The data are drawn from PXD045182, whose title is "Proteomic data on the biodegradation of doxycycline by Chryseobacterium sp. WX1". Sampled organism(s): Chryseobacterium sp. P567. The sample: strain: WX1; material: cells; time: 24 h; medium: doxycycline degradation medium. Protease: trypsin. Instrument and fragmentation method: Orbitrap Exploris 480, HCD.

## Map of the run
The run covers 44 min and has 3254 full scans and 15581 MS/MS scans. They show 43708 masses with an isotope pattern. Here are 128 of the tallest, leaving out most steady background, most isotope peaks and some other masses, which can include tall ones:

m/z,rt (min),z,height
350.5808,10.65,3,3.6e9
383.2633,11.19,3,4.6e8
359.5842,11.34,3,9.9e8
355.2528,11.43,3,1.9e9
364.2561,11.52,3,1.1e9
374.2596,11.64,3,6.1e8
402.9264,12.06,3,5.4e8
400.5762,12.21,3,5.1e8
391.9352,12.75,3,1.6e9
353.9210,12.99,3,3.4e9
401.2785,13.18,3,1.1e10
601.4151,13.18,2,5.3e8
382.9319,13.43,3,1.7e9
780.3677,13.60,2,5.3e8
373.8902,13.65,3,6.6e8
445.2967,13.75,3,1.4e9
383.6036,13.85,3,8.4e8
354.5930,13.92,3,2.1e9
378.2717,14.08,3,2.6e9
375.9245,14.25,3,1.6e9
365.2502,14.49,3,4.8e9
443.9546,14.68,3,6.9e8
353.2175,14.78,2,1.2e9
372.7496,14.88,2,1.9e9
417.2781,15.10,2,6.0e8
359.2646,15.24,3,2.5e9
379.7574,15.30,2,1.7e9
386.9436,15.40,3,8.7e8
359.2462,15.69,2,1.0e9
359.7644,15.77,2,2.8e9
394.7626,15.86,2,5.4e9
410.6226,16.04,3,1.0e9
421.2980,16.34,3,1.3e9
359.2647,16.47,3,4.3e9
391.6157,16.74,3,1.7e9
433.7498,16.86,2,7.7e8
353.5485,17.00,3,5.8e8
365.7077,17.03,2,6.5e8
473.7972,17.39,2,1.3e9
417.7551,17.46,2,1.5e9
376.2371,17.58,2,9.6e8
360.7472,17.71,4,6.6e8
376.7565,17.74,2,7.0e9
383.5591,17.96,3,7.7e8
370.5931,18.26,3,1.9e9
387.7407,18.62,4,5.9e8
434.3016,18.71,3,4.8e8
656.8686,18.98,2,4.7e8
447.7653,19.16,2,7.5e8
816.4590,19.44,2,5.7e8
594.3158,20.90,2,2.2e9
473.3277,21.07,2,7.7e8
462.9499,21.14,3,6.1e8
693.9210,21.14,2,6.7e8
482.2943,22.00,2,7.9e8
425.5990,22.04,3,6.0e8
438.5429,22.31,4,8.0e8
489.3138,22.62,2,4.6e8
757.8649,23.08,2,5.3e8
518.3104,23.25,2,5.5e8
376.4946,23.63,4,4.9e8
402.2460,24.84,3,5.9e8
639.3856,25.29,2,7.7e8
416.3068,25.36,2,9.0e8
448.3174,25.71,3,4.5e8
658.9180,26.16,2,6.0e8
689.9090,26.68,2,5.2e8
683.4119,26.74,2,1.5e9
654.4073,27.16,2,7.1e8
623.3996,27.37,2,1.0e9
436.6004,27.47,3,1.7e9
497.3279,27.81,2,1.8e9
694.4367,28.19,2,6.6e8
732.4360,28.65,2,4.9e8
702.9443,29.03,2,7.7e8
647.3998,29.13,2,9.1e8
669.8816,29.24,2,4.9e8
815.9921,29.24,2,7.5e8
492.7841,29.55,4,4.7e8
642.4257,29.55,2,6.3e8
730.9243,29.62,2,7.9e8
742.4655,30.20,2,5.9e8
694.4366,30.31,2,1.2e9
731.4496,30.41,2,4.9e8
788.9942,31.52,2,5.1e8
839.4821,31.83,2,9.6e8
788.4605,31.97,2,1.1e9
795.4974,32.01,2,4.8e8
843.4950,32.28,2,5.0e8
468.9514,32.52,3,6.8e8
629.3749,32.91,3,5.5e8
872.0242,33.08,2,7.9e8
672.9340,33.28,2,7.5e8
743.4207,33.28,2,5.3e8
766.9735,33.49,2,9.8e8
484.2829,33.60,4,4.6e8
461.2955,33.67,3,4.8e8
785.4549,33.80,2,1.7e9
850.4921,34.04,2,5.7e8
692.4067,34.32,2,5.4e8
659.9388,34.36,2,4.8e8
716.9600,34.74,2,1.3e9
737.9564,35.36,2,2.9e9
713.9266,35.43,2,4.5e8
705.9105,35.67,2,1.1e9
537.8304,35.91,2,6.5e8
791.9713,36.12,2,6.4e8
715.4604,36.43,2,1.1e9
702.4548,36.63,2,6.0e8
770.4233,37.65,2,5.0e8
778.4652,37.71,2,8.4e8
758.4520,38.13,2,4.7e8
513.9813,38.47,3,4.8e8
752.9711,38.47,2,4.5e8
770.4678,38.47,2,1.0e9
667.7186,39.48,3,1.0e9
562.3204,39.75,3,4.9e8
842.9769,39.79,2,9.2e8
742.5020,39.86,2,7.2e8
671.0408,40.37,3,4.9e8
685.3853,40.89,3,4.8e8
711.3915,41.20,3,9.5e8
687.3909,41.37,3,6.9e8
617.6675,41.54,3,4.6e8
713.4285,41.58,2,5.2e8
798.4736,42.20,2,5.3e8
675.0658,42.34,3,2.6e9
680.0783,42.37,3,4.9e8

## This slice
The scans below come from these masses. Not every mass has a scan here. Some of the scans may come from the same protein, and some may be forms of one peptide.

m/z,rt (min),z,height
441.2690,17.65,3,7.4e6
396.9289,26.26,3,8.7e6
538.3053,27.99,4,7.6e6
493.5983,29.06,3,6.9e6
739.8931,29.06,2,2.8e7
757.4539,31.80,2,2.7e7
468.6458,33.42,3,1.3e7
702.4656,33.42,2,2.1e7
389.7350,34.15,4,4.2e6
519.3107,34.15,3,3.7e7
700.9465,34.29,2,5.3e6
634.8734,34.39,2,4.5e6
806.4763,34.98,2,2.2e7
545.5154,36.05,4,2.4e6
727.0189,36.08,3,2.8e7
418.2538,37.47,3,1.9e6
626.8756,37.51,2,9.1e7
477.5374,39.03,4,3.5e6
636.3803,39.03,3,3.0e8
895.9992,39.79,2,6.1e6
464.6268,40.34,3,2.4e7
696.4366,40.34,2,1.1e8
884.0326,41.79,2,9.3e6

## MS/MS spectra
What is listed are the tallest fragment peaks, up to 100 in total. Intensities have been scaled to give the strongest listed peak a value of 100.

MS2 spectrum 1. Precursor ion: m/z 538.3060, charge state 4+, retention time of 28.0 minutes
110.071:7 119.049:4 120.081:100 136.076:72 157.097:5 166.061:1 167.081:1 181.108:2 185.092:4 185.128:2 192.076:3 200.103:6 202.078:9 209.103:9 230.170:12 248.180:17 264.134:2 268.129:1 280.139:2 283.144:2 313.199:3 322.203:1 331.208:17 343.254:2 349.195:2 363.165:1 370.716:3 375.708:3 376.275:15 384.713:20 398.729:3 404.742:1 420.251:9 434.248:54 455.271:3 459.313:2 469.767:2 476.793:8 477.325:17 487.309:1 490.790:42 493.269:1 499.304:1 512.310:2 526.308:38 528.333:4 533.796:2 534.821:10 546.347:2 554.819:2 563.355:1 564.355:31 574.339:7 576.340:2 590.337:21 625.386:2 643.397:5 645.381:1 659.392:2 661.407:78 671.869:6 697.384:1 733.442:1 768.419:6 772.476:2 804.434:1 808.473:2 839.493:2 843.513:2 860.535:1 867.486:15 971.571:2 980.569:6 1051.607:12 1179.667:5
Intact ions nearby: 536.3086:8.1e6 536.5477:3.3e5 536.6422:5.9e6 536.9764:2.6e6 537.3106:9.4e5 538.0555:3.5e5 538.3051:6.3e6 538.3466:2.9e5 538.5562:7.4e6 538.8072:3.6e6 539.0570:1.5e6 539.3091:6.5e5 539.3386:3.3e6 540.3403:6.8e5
Fragment assignments:
m/z 376.275: y1
m/z 477.325: y2
m/z 564.355: y3
m/z 661.407: y4
m/z 331.208: y4²⁺
m/z 808.473: y5
m/z 404.742: y5²⁺
m/z 697.384: b5
m/z 349.195: b5²⁺
m/z 768.419: b6
m/z 384.713: b6²⁺
m/z 867.486: b7
m/z 434.248: b7²⁺
m/z 980.569: b8
m/z 490.790: b8²⁺
m/z 1051.607: b9
m/z 526.308: b9²⁺
m/z 1179.667: b10
m/z 590.337: b10²⁺
m/z 671.869: b11²⁺
m/z 459.313: y2-H2O
m/z 546.347: y3-H2O
m/z 643.397: y4-H2O
m/z 322.203: y4-H2O²⁺
m/z 420.251: b2-H2O
m/z 375.708: b6-H2O²⁺
m/z 839.493: a7
m/z 157.097: int. PS-CO
m/z 167.081: int. PS-H2O
m/z 181.108: int. HA-CO
m/z 185.092: int. PS
m/z 185.128: int. IA
m/z 200.103: int. AQ
m/z 209.103: int. HA
m/z 363.165: int. AQY
m/z 110.071: immonium H
m/z 120.081: immonium F
m/z 136.076: immonium Y
m/z 230.170: tag ion
Match: [TMT6plex]-AHASTAVIAQYFPSTK[TMT6plex] [near certain, 99%]

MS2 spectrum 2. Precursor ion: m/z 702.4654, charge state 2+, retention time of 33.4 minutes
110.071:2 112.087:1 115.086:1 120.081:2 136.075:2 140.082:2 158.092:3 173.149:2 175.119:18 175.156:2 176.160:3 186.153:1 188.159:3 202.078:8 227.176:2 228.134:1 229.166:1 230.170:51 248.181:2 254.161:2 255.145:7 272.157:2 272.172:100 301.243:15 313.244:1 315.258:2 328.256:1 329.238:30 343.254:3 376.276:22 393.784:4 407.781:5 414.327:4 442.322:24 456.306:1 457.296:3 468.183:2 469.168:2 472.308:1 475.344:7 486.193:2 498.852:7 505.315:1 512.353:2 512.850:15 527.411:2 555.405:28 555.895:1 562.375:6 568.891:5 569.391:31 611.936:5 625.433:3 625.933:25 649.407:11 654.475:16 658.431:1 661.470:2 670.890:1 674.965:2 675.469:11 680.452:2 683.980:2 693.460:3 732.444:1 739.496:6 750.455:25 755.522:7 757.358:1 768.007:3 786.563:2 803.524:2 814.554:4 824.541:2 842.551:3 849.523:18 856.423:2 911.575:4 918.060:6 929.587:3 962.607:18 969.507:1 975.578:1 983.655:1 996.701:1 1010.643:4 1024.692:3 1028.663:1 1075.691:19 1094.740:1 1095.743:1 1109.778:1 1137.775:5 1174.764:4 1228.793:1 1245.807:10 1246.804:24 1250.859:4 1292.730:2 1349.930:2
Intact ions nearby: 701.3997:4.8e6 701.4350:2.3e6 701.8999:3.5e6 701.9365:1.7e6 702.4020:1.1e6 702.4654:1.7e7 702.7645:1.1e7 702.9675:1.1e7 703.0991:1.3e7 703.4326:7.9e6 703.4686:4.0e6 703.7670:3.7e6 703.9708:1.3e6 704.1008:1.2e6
Fragment assignments:
m/z 376.276: y1
m/z 475.344: y2
m/z 562.375: y3
m/z 649.407: y4
m/z 750.455: y5
m/z 849.523: y6
m/z 962.607: y7
m/z 1075.691: y8
m/z 329.238: b1
m/z 442.322: b2
m/z 555.405: b3
m/z 654.475: b4
m/z 755.522: b5
m/z 842.551: b6
m/z 929.587: b7
m/z 1028.663: b8
m/z 732.444: y5-H2O
m/z 824.541: b6-H2O
m/z 911.575: b7-H2O
m/z 1010.643: b8-H2O
m/z 301.243: a1
m/z 414.327: a2
m/z 527.411: a3
m/z 814.554: a6
m/z 693.460: parent-H2O²⁺
m/z 230.170: tag ion
Match: [TMT6plex]-VILVTSSVK[TMT6plex] [near certain, 99%]

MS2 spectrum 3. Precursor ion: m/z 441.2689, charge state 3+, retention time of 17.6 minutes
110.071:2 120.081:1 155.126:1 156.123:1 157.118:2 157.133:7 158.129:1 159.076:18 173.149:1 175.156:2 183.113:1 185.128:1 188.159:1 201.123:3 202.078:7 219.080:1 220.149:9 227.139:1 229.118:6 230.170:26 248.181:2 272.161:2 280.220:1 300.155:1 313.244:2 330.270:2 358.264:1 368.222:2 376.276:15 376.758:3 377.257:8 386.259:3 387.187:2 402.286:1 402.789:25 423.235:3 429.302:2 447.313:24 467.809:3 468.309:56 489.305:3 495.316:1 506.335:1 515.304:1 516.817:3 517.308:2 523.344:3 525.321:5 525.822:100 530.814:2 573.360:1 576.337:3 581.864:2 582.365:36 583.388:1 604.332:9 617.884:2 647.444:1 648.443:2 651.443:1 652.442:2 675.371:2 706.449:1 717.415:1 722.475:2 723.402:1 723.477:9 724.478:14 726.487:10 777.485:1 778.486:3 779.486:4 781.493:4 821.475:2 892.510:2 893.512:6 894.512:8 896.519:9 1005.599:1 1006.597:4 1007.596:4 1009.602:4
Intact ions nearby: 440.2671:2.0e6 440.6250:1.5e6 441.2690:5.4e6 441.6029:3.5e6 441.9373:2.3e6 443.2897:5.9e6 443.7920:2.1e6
Fragment assignments:
m/z 376.276: y1
m/z 447.313: y2
m/z 402.789: y3²⁺
m/z 468.309: y4²⁺
m/z 525.822: y5²⁺
m/z 582.365: y6²⁺
m/z 617.884: y7²⁺
m/z 159.076: b2
m/z 272.161: b3
m/z 387.187: b4
m/z 358.264: y1-H2O
m/z 429.302: y2-H2O
m/z 516.817: y5-H2O²⁺
m/z 517.308: y5-NH3²⁺
m/z 573.360: y6-H2O²⁺
m/z 157.133: int. AI-CO
m/z 185.128: int. AI
m/z 201.123: int. ID-CO
m/z 229.118: int. ID
m/z 300.155: int. AID
m/z 489.305: int. MK[TMT6plex]
m/z 604.332: int. DMK[TMT6plex]
m/z 675.371: int. DMK[TMT6plex]A
m/z 717.415: int. IDMK[TMT6plex]
m/z 230.170: tag ion
Match: SAIDMK[TMT6plex]AK[TMT6plex] [near certain, 99%]

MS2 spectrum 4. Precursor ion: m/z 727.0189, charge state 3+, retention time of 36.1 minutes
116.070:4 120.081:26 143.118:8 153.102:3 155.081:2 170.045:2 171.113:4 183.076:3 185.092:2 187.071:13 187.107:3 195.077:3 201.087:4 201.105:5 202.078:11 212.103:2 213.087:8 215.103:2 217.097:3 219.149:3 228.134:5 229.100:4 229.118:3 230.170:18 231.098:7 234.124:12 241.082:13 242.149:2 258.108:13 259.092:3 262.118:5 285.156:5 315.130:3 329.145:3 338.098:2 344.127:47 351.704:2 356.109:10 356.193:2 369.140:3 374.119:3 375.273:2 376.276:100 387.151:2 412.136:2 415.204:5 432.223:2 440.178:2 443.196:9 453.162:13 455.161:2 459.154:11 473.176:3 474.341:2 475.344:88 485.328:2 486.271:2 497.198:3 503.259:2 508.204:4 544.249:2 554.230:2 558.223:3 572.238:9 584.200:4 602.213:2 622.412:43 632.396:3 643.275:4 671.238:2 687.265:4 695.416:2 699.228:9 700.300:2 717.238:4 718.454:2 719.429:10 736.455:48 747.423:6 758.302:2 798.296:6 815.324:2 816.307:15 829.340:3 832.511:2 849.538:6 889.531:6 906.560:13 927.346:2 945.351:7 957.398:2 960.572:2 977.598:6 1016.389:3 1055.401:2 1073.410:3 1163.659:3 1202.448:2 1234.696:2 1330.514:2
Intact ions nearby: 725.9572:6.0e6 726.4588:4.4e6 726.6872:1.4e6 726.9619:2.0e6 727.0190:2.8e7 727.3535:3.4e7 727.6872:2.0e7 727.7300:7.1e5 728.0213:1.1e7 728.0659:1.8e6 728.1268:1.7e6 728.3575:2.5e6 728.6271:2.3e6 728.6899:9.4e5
Fragment assignments:
m/z 376.276: y1
m/z 475.344: y2
m/z 622.412: y3
m/z 736.455: y4
m/z 849.538: y5
m/z 906.560: y6
m/z 977.598: y7
m/z 1163.659: y9
m/z 1234.696: y10
m/z 259.092: b2
m/z 374.119: b3
m/z 602.213: b5
m/z 717.238: b6
m/z 816.307: b7
m/z 945.351: b8
m/z 1016.389: b9
m/z 1073.410: b10
m/z 1202.448: b11
m/z 1330.514: b13
m/z 719.429: y4-NH3
m/z 832.511: y5-NH3
m/z 889.531: y6-NH3
m/z 960.572: y7-NH3
m/z 241.082: b2-H2O
m/z 356.109: b3-H2O
m/z 453.162: b4-H2O
m/z 584.200: b5-H2O
m/z 699.228: b6-H2O
m/z 798.296: b7-H2O
m/z 927.346: b8-H2O
m/z 1055.401: b10-H2O
m/z 231.098: a2
m/z 143.118: int. GL-CO
m/z 171.113: int. GL
m/z 183.076: int. EA-H2O
m/z 185.092: int. DP-CO
m/z 187.071: int. GE
m/z 187.107: int. DV-CO
m/z 201.087: int. EA
m/z 201.105: int. PM-CO
m/z 213.087: int. DP
m/z 215.103: int. DV
m/z 228.134: int. LN
m/z 229.100: int. PM
m/z 229.118: int. VE
m/z 234.124: int. NF-CO
m/z 242.149: int. AGL
m/z 258.108: int. EAG
m/z 262.118: int. NF
m/z 285.156: int. GLN
m/z 315.130: int. GEAG
m/z 329.145: int. AGEA
m/z 344.127: int. DPM
m/z 356.193: int. AGLN
m/z 387.151: int. EAGE
m/z 432.223: int. GLNF
m/z 443.196: int. PMDV
m/z 459.154: int. DPMD
m/z 572.238: int. PMDVE
m/z 643.275: int. PMDVEA
m/z 120.081: immonium F
m/z 230.170: tag ion
Match: EEDPMDVEAGEAGLNFVK[TMT6plex] [near certain, 99%]

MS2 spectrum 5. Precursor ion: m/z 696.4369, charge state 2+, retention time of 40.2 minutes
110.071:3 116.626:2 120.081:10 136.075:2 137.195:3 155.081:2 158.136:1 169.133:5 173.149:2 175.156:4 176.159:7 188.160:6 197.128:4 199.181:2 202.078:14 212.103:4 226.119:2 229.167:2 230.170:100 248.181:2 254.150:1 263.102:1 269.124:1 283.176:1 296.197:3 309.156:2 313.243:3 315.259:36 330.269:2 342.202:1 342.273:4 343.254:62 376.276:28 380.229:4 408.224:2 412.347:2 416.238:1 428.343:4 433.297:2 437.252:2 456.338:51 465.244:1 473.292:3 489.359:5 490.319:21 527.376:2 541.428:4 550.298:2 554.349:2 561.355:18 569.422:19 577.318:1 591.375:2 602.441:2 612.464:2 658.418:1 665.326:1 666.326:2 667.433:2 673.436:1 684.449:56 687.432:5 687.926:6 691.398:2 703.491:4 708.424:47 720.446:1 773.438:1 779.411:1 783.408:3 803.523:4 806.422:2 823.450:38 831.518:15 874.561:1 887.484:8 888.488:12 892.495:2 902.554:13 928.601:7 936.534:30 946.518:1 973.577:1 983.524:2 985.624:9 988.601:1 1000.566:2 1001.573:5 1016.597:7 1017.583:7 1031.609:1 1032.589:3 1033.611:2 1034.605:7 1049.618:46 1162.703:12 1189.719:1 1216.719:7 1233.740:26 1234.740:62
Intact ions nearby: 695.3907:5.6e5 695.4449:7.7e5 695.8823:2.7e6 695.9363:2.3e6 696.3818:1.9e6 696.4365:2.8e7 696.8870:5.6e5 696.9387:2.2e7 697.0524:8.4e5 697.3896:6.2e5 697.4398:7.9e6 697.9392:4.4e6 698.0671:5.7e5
Fragment assignments:
m/z 376.276: y1
m/z 490.319: y2
m/z 561.355: y3
m/z 708.424: y4
m/z 823.450: y5
m/z 936.534: y6
m/z 1049.618: y7
m/z 343.254: b1
m/z 456.338: b2
m/z 569.422: b3
m/z 684.449: b4
m/z 831.518: b5
m/z 902.554: b6
m/z 1016.597: b7
m/z 473.292: y2-NH3
m/z 691.398: y4-NH3
m/z 806.422: y5-NH3
m/z 1031.609: y7-H2O
m/z 1032.589: y7-NH3
m/z 315.259: a1
m/z 428.343: a2
m/z 541.428: a3
m/z 803.523: a5
m/z 874.561: a6
m/z 988.601: a7
m/z 687.432: parent-H2O²⁺
m/z 687.926: parent-NH3²⁺
m/z 263.102: int. DF
m/z 342.202: int. LID
m/z 120.081: immonium F
m/z 230.170: tag ion
Match: [TMT6plex]-ILIDFANK[TMT6plex] [near certain, 99%]

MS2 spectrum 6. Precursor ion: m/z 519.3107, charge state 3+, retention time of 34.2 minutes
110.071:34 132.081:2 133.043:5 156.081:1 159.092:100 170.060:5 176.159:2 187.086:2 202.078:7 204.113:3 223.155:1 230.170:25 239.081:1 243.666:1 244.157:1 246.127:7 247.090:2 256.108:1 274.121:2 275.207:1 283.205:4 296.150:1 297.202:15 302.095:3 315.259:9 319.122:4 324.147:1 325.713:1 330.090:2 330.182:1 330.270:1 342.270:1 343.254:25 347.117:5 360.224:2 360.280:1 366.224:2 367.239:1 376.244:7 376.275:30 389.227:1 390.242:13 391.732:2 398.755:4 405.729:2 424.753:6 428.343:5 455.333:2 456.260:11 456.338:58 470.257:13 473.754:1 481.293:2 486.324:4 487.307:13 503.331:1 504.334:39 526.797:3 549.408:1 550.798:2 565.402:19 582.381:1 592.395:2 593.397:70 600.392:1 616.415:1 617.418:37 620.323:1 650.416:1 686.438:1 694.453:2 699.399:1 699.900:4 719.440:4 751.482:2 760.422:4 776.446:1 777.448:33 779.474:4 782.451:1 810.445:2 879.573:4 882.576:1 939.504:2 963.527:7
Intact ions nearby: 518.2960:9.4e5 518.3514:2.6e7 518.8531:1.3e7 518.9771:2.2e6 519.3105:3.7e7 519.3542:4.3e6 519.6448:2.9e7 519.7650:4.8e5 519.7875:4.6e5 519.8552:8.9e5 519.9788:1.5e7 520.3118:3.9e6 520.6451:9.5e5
Fragment assignments:
m/z 376.275: y1
m/z 504.334: y2
m/z 617.418: y3
m/z 777.448: y4
m/z 389.227: y4²⁺
m/z 963.527: y5
m/z 550.798: y6²⁺
m/z 343.254: b1
m/z 456.338: b2
m/z 593.397: b3
m/z 297.202: b3²⁺
m/z 779.474: b4
m/z 390.242: b4²⁺
m/z 939.504: b5
m/z 470.257: b5²⁺
m/z 526.797: b6²⁺
m/z 486.324: y2-H2O
m/z 487.307: y2-NH3
m/z 244.157: y2-NH3²⁺
m/z 600.392: y3-NH3
m/z 760.422: y4-NH3
m/z 473.754: y5-NH3²⁺
m/z 315.259: a1
m/z 428.343: a2
m/z 565.402: a3
m/z 751.482: a4
m/z 246.127: int. C[Carbamidomethyl]L-CO
m/z 274.121: int. C[Carbamidomethyl]L
m/z 296.150: int. HW-CO
m/z 319.122: int. WC[Carbamidomethyl]-CO
m/z 324.147: int. HW
m/z 347.117: int. WC[Carbamidomethyl]
m/z 110.071: immonium H
m/z 133.043: immonium C(cam)
m/z 159.092: immonium W
m/z 230.170: tag ion
Match: [TMT6plex]-ILHWC[Carbamidomethyl]LQK[TMT6plex] [near certain, 99%]

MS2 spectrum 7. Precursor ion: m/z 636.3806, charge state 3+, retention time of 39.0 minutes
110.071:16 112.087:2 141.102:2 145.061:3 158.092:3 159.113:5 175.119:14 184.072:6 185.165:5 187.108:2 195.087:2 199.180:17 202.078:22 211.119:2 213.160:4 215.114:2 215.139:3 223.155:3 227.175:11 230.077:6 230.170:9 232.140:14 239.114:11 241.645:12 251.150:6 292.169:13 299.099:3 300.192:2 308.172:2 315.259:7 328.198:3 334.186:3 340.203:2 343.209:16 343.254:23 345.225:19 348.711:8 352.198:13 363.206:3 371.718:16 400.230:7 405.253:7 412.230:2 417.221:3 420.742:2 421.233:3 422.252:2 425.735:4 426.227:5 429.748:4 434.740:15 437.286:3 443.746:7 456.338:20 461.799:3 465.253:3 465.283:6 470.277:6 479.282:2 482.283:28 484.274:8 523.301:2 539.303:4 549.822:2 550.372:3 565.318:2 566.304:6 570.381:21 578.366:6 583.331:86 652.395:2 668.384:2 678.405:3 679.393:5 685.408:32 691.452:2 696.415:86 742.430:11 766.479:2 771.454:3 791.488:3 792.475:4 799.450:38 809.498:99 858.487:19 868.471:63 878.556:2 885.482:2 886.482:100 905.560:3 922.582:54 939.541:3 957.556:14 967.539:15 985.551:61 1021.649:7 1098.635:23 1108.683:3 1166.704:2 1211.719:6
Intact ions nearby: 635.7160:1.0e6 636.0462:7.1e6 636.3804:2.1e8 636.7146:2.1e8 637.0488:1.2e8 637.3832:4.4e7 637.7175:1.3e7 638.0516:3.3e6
Fragment assignments:
m/z 175.119: y1
m/z 232.140: y2
m/z 345.225: y3
m/z 482.283: y4
m/z 241.645: y4²⁺
m/z 583.331: y5
m/z 292.169: y5²⁺
m/z 696.415: y6
m/z 348.711: y6²⁺
m/z 809.498: y7
m/z 405.253: y7²⁺
m/z 922.582: y8
m/z 461.799: y8²⁺
m/z 1021.649: y9
m/z 1108.683: y10
m/z 343.254: b1
m/z 456.338: b2
m/z 570.381: b3
m/z 685.408: b4
m/z 742.430: b5
m/z 799.450: b6
m/z 886.482: b7
m/z 985.551: b8
m/z 1098.635: b9
m/z 1211.719: b10
m/z 158.092: y1-NH3
m/z 215.114: y2-NH3
m/z 328.198: y3-NH3
m/z 465.253: y4-NH3
m/z 565.318: y5-H2O
m/z 566.304: y5-NH3
m/z 678.405: y6-H2O
m/z 679.393: y6-NH3
m/z 791.488: y7-H2O
m/z 792.475: y7-NH3
m/z 905.560: y8-NH3
m/z 668.384: b4-NH3
m/z 868.471: b7-H2O
m/z 967.539: b8-H2O
m/z 315.259: a1
m/z 771.454: a6
m/z 858.487: a7
m/z 957.556: a8
m/z 145.061: int. GS
m/z 159.113: int. SV-CO
m/z 185.165: int. VI-CO
m/z 187.108: int. SV
m/z 199.180: int. IL-CO
m/z 211.119: int. TH-CO
m/z 213.160: int. VI
m/z 215.139: int. IT
m/z 223.155: int. HL-CO
m/z 227.175: int. IL
m/z 230.077: int. ND
m/z 239.114: int. TH
m/z 251.150: int. HL
m/z 300.192: int. SVI
m/z 308.172: int. HLG
m/z 334.186: int. ITH-H2O
m/z 352.198: int. ITH
m/z 465.283: int. LITH
m/z 110.071: immonium H
m/z 112.087: immonium R-NH3
m/z 230.170: tag ion
Match: [TMT6plex]-ILNDGGSVILITHLGR [near certain, 99%]

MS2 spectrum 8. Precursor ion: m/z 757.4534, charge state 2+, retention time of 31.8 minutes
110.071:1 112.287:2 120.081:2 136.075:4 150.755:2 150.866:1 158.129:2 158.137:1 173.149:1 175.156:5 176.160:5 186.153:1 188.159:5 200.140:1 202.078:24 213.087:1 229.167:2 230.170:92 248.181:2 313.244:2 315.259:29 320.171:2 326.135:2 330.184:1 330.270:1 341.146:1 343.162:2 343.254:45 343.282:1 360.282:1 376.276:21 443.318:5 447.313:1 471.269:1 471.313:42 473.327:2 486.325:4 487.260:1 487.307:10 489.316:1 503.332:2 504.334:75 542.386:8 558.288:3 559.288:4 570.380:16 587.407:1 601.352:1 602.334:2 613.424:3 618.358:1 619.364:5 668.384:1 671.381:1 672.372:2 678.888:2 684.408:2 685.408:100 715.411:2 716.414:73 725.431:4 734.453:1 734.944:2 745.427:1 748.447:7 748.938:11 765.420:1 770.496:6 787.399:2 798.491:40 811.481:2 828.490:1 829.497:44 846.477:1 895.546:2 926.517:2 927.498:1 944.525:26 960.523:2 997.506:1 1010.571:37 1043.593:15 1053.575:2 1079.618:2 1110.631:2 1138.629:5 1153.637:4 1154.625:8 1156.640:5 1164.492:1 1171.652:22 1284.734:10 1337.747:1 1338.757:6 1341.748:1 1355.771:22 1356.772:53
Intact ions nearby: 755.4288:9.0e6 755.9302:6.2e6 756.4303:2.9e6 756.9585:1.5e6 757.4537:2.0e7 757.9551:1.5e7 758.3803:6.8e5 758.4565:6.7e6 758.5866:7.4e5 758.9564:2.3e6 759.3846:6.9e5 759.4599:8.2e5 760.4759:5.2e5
Fragment assignments:
m/z 376.276: y1
m/z 504.334: y2
m/z 619.364: y3
m/z 716.414: y4
m/z 829.497: y5
m/z 944.525: y6
m/z 1043.593: y7
m/z 1171.652: y8
m/z 343.254: b1
m/z 471.313: b2
m/z 570.380: b3
m/z 685.408: b4
m/z 798.491: b5
m/z 895.546: b6
m/z 1010.571: b7
m/z 1138.629: b8
m/z 486.325: y2-H2O
m/z 487.307: y2-NH3
m/z 601.352: y3-H2O
m/z 602.334: y3-NH3
m/z 811.481: y5-H2O
m/z 926.517: y6-H2O
m/z 927.498: y6-NH3
m/z 1153.637: y8-H2O
m/z 1154.625: y8-NH3
m/z 668.384: b4-NH3
m/z 315.259: a1
m/z 443.318: a2
m/z 542.386: a3
m/z 770.496: a5
m/z 1110.631: a8
m/z 748.447: parent-H2O²⁺
m/z 748.938: parent-NH3²⁺
m/z 213.087: int. PD
m/z 341.146: int. PDQ
m/z 343.162: int. QVD
m/z 230.170: tag ion
Match: [TMT6plex]-IQVDLPDQK[TMT6plex] [near certain, 99%]

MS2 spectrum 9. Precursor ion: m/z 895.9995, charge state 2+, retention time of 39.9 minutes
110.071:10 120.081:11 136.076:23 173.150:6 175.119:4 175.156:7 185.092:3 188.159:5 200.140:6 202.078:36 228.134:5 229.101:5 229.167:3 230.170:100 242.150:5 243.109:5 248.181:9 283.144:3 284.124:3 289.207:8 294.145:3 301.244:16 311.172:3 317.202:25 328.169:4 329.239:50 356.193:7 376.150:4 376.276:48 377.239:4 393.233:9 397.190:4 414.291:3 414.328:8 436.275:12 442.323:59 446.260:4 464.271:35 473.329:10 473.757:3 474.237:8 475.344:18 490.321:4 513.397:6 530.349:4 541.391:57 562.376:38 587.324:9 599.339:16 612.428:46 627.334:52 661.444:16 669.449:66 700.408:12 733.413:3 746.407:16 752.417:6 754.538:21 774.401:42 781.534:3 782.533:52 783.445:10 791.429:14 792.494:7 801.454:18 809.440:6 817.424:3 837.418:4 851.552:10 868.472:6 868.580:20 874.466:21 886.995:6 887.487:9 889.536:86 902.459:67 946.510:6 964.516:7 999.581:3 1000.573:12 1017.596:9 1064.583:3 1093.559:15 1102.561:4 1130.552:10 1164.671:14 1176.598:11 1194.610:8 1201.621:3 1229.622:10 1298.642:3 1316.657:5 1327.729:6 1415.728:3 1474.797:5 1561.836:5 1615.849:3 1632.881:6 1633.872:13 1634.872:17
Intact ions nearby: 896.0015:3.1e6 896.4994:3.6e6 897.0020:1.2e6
Fragment assignments:
m/z 376.276: y1
m/z 475.344: y2
m/z 562.376: y3
m/z 661.444: y4
m/z 889.536: y6
m/z 1017.596: y7
m/z 1164.671: y8
m/z 1327.729: y9
m/z 1474.797: y10
m/z 317.202: b1
m/z 464.271: b2
m/z 627.334: b3
m/z 774.401: b4
m/z 902.459: b5
m/z 1130.552: b7
m/z 1229.622: b8
m/z 1316.657: b9
m/z 1415.728: b10
m/z 999.581: y7-H2O
m/z 1000.573: y7-NH3
m/z 446.260: b2-H2O
m/z 1298.642: b9-H2O
m/z 289.207: a1
m/z 436.275: a2
m/z 599.339: a3
m/z 746.407: a4
m/z 874.466: a5
m/z 1102.561: a7
m/z 1201.621: a8
m/z 886.995: parent-H2O²⁺
m/z 887.487: parent-NH3²⁺
m/z 328.169: int. PMV
m/z 120.081: immonium F
m/z 136.076: immonium Y
m/z 230.170: tag ion
Match: [TMT6plex]-SFYFQPMVSVK[TMT6plex] [near certain, 99%]

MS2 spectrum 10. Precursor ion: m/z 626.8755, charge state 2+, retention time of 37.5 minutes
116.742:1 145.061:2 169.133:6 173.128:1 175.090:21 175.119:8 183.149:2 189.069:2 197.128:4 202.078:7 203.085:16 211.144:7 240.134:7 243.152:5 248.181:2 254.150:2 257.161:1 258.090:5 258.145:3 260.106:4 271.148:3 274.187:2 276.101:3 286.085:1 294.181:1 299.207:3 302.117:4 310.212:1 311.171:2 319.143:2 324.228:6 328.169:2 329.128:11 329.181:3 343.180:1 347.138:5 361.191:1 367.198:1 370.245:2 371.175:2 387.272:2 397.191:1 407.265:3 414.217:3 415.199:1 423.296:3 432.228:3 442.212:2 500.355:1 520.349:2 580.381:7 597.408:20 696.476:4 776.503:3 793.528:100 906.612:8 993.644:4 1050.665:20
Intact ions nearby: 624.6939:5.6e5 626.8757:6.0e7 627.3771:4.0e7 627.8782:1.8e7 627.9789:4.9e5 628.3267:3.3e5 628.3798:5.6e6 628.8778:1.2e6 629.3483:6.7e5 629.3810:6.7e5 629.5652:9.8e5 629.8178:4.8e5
Fragment assignments:
m/z 175.119: y1
m/z 274.187: y2
m/z 387.272: y3
m/z 500.355: y4
m/z 597.408: y5
m/z 696.476: y6
m/z 793.528: y7
m/z 906.612: y8
m/z 993.644: y9
m/z 1050.665: y10
m/z 203.085: b2
m/z 260.106: b3
m/z 347.138: b4
m/z 257.161: y2-NH3
m/z 370.245: y3-NH3
m/z 580.381: y5-NH3
m/z 776.503: y7-NH3
m/z 329.128: b4-H2O
m/z 442.212: b5-H2O
m/z 175.090: a2
m/z 319.143: a4
m/z 145.061: int. GS
m/z 169.133: int. PV-CO
m/z 183.149: int. LP-CO
m/z 189.069: int. MG
m/z 197.128: int. PV
m/z 211.144: int. LP
m/z 240.134: int. GSL-H2O
m/z 258.090: int. MGS-H2O
m/z 258.145: int. GSL
m/z 276.101: int. MGS
m/z 294.181: int. PVP
m/z 310.212: int. LPV
m/z 324.228: int. PLI
m/z 407.265: int. LPVP
m/z 423.296: int. VPLI
m/z 520.349: int. PVPLI
Match: AMGSLPVPLIVR [near certain, 99%]

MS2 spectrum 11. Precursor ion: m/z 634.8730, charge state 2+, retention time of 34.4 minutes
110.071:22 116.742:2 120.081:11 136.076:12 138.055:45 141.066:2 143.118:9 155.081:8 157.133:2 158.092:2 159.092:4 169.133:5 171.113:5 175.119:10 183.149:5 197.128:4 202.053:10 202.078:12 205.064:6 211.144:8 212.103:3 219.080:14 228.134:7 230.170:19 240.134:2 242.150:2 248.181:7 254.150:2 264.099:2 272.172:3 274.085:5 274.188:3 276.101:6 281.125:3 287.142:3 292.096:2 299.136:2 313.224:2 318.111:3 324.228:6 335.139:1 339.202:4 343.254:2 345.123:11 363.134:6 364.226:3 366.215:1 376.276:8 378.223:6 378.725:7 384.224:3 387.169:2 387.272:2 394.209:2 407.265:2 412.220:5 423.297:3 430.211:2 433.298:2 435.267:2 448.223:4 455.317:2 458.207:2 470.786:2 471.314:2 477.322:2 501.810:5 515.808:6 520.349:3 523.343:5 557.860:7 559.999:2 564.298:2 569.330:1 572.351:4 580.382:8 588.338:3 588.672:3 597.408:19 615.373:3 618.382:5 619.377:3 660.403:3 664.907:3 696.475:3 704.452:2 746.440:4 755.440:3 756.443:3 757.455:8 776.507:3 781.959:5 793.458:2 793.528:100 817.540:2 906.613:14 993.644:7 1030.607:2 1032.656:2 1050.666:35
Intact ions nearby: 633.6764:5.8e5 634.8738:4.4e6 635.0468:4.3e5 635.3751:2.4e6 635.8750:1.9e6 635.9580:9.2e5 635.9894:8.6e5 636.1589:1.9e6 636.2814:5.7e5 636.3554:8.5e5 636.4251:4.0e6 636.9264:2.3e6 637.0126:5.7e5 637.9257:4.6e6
Against scan 10, this peptide measures about 16.00 Da heavier. Shared peaks include scan 10's y2, y3, y5, y6, y7, y8, y9 and y10. Shifted by that mass: scan 10's b2 to 219.080, b3 to 276.101, b4 to 363.134.
Fragment assignments:
m/z 175.119: y1
m/z 274.188: y2
m/z 387.272: y3
m/z 597.408: y5
m/z 696.475: y6
m/z 793.528: y7
m/z 906.613: y8
m/z 993.644: y9
m/z 1050.666: y10
m/z 219.080: b2
m/z 276.101: b3
m/z 363.134: b4
m/z 158.092: y1-NH3
m/z 580.382: y5-NH3
m/z 776.507: y7-NH3
m/z 1032.656: y10-H2O
m/z 155.081: b2-CH4SO
m/z 212.103: b3-CH4SO
m/z 299.136: b4-CH4SO
m/z 345.123: b4-H2O
m/z 412.220: b5-CH4SO
m/z 458.207: b5-H2O
m/z 335.139: a4
m/z 274.085: int. M[Oxidation]GS-H2O
m/z 292.096: int. M[Oxidation]GS
m/z 324.228: int. PLI
m/z 407.265: int. LPVP
m/z 423.297: int. VPLI
m/z 520.349: int. PVPLI
Match: AM[Oxidation]GSLPVPLIVR [near certain, 99%]

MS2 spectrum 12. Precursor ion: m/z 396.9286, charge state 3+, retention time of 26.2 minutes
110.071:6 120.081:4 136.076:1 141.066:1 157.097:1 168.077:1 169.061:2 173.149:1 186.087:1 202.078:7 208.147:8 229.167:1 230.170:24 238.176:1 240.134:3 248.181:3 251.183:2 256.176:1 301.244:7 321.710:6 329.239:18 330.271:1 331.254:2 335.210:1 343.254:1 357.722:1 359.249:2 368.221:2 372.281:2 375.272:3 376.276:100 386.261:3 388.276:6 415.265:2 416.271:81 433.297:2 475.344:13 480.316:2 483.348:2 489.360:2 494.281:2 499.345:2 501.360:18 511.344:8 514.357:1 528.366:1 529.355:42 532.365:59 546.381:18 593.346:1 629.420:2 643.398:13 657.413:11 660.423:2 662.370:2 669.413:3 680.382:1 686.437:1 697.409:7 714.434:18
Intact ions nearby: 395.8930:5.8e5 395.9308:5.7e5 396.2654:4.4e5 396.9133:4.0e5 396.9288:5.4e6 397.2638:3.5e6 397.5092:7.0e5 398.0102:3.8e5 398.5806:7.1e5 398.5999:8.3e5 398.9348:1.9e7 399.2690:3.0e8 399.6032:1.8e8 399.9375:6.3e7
Fragment assignments:
m/z 376.276: y1
m/z 475.344: y2
m/z 238.176: y2²⁺
m/z 532.365: y3
m/z 660.423: y4
m/z 329.239: b1
m/z 416.271: b2
m/z 529.355: b3
m/z 657.413: b4
m/z 714.434: b5
m/z 359.249: y1-NH3
m/z 514.357: y3-H2O
m/z 643.398: y4-NH3
m/z 511.344: b3-H2O
m/z 697.409: b5-NH3
m/z 301.244: a1
m/z 388.276: a2
m/z 501.360: a3
m/z 629.420: a4
m/z 686.437: a5
m/z 157.097: int. GV
m/z 186.087: int. QG
m/z 230.170: tag ion
Match: [TMT6plex]-VSLQGVK[TMT6plex] [very likely, 95%]

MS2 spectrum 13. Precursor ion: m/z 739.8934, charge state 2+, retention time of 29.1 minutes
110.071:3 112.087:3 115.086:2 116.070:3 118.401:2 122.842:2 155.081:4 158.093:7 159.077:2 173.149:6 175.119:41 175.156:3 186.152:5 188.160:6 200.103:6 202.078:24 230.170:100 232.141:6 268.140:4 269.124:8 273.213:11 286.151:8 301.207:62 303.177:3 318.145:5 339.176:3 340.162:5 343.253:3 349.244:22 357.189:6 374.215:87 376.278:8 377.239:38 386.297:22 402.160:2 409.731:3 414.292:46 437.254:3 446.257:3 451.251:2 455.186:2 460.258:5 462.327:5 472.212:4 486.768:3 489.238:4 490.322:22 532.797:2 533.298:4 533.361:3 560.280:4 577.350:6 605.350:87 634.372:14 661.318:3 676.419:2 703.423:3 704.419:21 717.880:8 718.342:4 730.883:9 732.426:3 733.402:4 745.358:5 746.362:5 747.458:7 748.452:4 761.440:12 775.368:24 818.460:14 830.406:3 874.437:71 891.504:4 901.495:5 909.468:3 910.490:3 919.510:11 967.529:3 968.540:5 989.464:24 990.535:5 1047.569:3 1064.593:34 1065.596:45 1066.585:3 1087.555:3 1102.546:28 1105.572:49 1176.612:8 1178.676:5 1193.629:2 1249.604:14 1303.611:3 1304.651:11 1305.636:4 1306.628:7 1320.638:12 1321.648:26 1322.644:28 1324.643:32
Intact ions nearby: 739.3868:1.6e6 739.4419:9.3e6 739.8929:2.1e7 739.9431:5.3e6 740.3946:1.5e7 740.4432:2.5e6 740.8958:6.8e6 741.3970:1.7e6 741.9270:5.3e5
Fragment assignments:
m/z 175.119: y1
m/z 303.177: y2
m/z 374.215: y3
m/z 489.238: y4
m/z 560.280: y5
m/z 718.342: y7
m/z 775.368: y8
m/z 874.437: y9
m/z 989.464: y10
m/z 1102.546: y11
m/z 377.239: b1
m/z 490.322: b2
m/z 605.350: b3
m/z 704.419: b4
m/z 761.440: b5
m/z 818.460: b6
m/z 919.510: b7
m/z 990.535: b8
m/z 1105.572: b9
m/z 1176.612: b10
m/z 158.093: y1-NH3
m/z 286.151: y2-NH3
m/z 357.189: y3-NH3
m/z 472.212: y4-NH3
m/z 901.495: b7-H2O
m/z 1087.555: b9-H2O
m/z 349.244: a1
m/z 462.327: a2
m/z 577.350: a3
m/z 676.419: a4
m/z 730.883: parent-H2O²⁺
m/z 159.077: int. GT
m/z 200.103: int. AQ
m/z 112.087: immonium R-NH3
m/z 230.170: tag ion
Match: [TMT6plex]-FLDVGGTADAQR [near certain, 99%]

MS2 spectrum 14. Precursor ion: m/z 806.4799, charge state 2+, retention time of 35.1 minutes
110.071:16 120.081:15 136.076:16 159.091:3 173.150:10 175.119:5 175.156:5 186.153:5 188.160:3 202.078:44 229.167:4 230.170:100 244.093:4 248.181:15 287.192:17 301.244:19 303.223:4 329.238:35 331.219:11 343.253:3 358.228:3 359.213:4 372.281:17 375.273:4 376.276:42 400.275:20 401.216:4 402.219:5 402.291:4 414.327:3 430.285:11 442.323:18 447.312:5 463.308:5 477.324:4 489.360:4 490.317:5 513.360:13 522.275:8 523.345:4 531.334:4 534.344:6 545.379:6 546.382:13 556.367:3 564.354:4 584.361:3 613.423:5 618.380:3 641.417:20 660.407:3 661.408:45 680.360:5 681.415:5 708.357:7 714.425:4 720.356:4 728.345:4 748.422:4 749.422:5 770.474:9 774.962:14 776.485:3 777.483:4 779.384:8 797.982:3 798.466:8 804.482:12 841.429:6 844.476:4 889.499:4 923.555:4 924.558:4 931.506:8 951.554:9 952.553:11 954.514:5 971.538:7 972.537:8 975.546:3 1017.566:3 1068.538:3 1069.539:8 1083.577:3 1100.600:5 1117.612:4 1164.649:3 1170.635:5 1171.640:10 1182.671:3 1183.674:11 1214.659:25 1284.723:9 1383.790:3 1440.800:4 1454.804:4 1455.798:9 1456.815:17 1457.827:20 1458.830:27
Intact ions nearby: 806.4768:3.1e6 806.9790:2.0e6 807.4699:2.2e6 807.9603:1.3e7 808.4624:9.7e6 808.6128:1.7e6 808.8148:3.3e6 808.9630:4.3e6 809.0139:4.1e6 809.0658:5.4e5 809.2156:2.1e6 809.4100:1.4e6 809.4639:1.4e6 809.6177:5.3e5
Compared with scan 1, this peptide measures about 538.25 Da lighter. The peaks in common include scan 1's y1, y2, y3 and y4. Moved by the same mass: scan 1's b7 to 329.238 (b1 here), b8 to 442.323 (b2 here), b9 to 513.360 (b3 here), b10 to 641.417 (b4 here).
Fragment assignments:
m/z 376.276: y1
m/z 477.324: y2
m/z 564.354: y3
m/z 661.408: y4
m/z 971.538: y6
m/z 1170.635: y8
m/z 329.238: b1
m/z 442.323: b2
m/z 513.360: b3
m/z 641.417: b4
m/z 804.482: b5
m/z 951.554: b6
m/z 954.514: y6-NH3
m/z 301.244: a1
m/z 414.327: a2
m/z 613.423: a4
m/z 776.485: a5
m/z 923.555: a6
m/z 120.081: immonium F
m/z 136.076: immonium Y
m/z 230.170: tag ion
m/z 924.558: a6 iso1
m/z 972.537: y6 iso1
Match: [TMT6plex]-VIAQYFPSTK[TMT6plex] [near certain, 99%]

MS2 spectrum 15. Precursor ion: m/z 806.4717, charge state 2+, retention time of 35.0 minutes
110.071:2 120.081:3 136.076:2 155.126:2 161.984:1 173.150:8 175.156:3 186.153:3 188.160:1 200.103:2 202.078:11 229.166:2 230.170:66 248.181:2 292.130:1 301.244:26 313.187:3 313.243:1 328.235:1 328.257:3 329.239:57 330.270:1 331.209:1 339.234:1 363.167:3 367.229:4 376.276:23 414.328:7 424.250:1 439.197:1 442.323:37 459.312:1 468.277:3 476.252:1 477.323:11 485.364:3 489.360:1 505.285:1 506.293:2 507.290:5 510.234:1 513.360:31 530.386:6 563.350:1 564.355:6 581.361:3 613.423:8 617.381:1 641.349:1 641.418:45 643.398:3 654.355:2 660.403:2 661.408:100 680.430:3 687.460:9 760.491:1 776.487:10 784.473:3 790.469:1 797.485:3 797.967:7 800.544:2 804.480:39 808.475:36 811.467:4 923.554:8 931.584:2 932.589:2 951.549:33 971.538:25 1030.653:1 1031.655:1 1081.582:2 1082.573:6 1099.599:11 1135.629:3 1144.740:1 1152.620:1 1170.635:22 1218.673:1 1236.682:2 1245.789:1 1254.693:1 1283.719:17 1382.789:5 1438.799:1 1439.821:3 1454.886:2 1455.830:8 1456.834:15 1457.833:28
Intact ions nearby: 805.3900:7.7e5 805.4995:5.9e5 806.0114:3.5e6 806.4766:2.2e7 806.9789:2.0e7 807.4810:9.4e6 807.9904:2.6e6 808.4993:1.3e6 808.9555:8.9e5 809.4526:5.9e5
The same precursor as scan 14 and at about the same time. The peaks in common include that scan's b5, b6, y1, y2, y3, y4, y6 and y8.
Fragment assignments:
m/z 376.276: y1
m/z 477.323: y2
m/z 564.355: y3
m/z 661.408: y4
m/z 808.475: y5
m/z 971.538: y6
m/z 1099.599: y7
m/z 1170.635: y8
m/z 1283.719: y9
m/z 329.239: b1
m/z 442.323: b2
m/z 513.360: b3
m/z 641.418: b4
m/z 804.480: b5
m/z 951.549: b6
m/z 1135.629: b8
m/z 1236.682: b9
m/z 459.312: y2-H2O
m/z 643.398: y4-H2O
m/z 790.469: y5-H2O
m/z 1081.582: y7-H2O
m/z 1082.573: y7-NH3
m/z 1152.620: y8-H2O
m/z 1218.673: b9-H2O
m/z 301.244: a1
m/z 414.328: a2
m/z 485.364: a3
m/z 613.423: a4
m/z 776.487: a5
m/z 923.554: a6
m/z 797.967: parent-NH3²⁺
m/z 200.103: int. AQ
m/z 292.130: int. QY
m/z 313.187: int. IAQ
m/z 363.167: int. AQY
m/z 439.197: int. QYF
m/z 476.252: int. IAQY
m/z 510.234: int. AQYF
m/z 120.081: immonium F
m/z 136.076: immonium Y
m/z 230.170: tag ion
Match: [TMT6plex]-VIAQYFPSTK[TMT6plex] [very likely, 90%]

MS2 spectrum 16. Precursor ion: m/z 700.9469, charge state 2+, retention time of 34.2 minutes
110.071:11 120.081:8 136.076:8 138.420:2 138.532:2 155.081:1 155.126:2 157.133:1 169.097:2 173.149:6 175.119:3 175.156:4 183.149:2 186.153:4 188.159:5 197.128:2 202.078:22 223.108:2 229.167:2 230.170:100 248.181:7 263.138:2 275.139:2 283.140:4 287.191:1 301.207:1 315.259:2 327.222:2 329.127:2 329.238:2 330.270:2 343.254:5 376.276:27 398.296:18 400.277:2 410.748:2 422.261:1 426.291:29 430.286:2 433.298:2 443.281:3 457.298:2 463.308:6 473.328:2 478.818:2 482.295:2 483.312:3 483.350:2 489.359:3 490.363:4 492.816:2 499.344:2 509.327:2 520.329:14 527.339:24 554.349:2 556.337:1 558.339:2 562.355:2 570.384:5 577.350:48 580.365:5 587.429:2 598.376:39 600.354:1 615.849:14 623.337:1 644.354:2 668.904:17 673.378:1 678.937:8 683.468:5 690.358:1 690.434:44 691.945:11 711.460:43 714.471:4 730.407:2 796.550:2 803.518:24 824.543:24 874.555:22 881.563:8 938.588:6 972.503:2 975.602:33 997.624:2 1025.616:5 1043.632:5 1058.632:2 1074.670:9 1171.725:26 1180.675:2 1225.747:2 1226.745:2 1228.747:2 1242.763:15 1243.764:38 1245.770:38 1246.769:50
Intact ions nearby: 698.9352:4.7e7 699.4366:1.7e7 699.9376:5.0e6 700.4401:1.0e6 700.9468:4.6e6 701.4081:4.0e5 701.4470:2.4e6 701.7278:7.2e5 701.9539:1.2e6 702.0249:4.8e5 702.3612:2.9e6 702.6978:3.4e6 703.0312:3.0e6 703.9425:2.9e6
Fragment assignments:
m/z 376.276: y1
m/z 463.308: y2
m/z 520.329: y3
m/z 577.350: y4
m/z 690.434: y5
m/z 803.518: y6
m/z 874.555: y7
m/z 975.602: y8
m/z 1074.670: y9
m/z 327.222: b1
m/z 426.291: b2
m/z 527.339: b3
m/z 598.376: b4
m/z 711.460: b5
m/z 824.543: b6
m/z 881.563: b7
m/z 938.588: b8
m/z 1025.616: b9
m/z 509.327: b3-H2O
m/z 580.365: b4-H2O
m/z 398.296: a2
m/z 499.344: a3
m/z 570.384: a4
m/z 683.468: a5
m/z 796.550: a6
m/z 997.624: a9
m/z 691.945: parent-H2O²⁺
m/z 230.170: tag ion
Match: [TMT6plex]-PVTAILGGSK[TMT6plex] [near certain, 99%]

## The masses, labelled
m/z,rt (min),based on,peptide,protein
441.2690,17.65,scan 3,SAIDMK[TMT6plex]AK[TMT6plex],Aromatic hydrocarbon degradation protein (A0A411DRN1)
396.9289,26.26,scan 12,[TMT6plex]-VSLQGVK[TMT6plex],Aromatic hydrocarbon degradation protein (A0A411DRN1)
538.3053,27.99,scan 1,[TMT6plex]-AHASTAVIAQYFPSTK[TMT6plex],pgk
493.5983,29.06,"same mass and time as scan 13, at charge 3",[TMT6plex]-FLDVGGTADAQR,sucC
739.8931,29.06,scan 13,[TMT6plex]-FLDVGGTADAQR,sucC
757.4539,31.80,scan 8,[TMT6plex]-IQVDLPDQK[TMT6plex],non-specific protein-tyrosine kinase (A0A411DQV5)
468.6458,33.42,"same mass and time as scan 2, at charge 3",[TMT6plex]-VILVTSSVK[TMT6plex],non-specific protein-tyrosine kinase (A0A411DQV5)
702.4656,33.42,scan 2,[TMT6plex]-VILVTSSVK[TMT6plex],non-specific protein-tyrosine kinase (A0A411DQV5)
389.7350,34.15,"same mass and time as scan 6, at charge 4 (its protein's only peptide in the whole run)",[TMT6plex]-ILHWC[Carbamidomethyl]LQK[TMT6plex],Exonuclease domain-containing protein (A0ABN7CHZ9) (rests on one peptide)
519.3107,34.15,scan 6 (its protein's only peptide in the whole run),[TMT6plex]-ILHWC[Carbamidomethyl]LQK[TMT6plex],Exonuclease domain-containing protein (A0ABN7CHZ9) (rests on one peptide)
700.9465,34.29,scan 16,[TMT6plex]-PVTAILGGSK[TMT6plex],pgk
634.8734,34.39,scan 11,AM[Oxidation]GSLPVPLIVR,sucC
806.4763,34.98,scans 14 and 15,[TMT6plex]-VIAQYFPSTK[TMT6plex],pgk
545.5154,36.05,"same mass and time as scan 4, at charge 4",EEDPMDVEAGEAGLNFVK[TMT6plex],sucC
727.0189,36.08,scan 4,EEDPMDVEAGEAGLNFVK[TMT6plex],sucC
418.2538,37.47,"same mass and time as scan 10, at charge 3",AMGSLPVPLIVR,sucC
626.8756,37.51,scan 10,AMGSLPVPLIVR,sucC
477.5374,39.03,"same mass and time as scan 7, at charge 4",[TMT6plex]-ILNDGGSVILITHLGR,pgk
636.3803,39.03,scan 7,[TMT6plex]-ILNDGGSVILITHLGR,pgk
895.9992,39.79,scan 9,[TMT6plex]-SFYFQPMVSVK[TMT6plex],Aromatic hydrocarbon degradation protein (A0A411DRN1)
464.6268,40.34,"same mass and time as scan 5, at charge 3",[TMT6plex]-ILIDFANK[TMT6plex],non-specific protein-tyrosine kinase (A0A411DQV5)
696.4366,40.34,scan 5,[TMT6plex]-ILIDFANK[TMT6plex],non-specific protein-tyrosine kinase (A0A411DQV5)
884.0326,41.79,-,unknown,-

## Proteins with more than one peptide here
- Scans 1, 7, 14, 15 and 16: 4 peptides of Phosphoglycerate kinase (pgk, A0A411DS32, Chryseobacterium indologenes). These scans cover residues 46-61, 151-166 and 189-198 of its 396 residues.
- Scans 2, 5 and 8: 3 peptides of non-specific protein-tyrosine kinase (EU348_16755, A0A411DQV5, Chryseobacterium indologenes). These scans cover residues 215-223, 574-582 and 723-730 of its 781 residues.
- Scans 3, 9 and 12: 3 peptides of Aromatic hydrocarbon degradation protein (EU348_18180, A0A411DRN1, Chryseobacterium indologenes). These scans cover residues 23-29, 139-149 and 212-219 of its 412 residues.
- Scans 4, 10, 11 and 13: 3 peptides of Succinate--CoA ligase [ADP-forming] subunit beta (sucC, A0A411DKH7, Chryseobacterium indologenes). These scans cover residues 246-263, 295-306 and 347-358 of its 396 residues.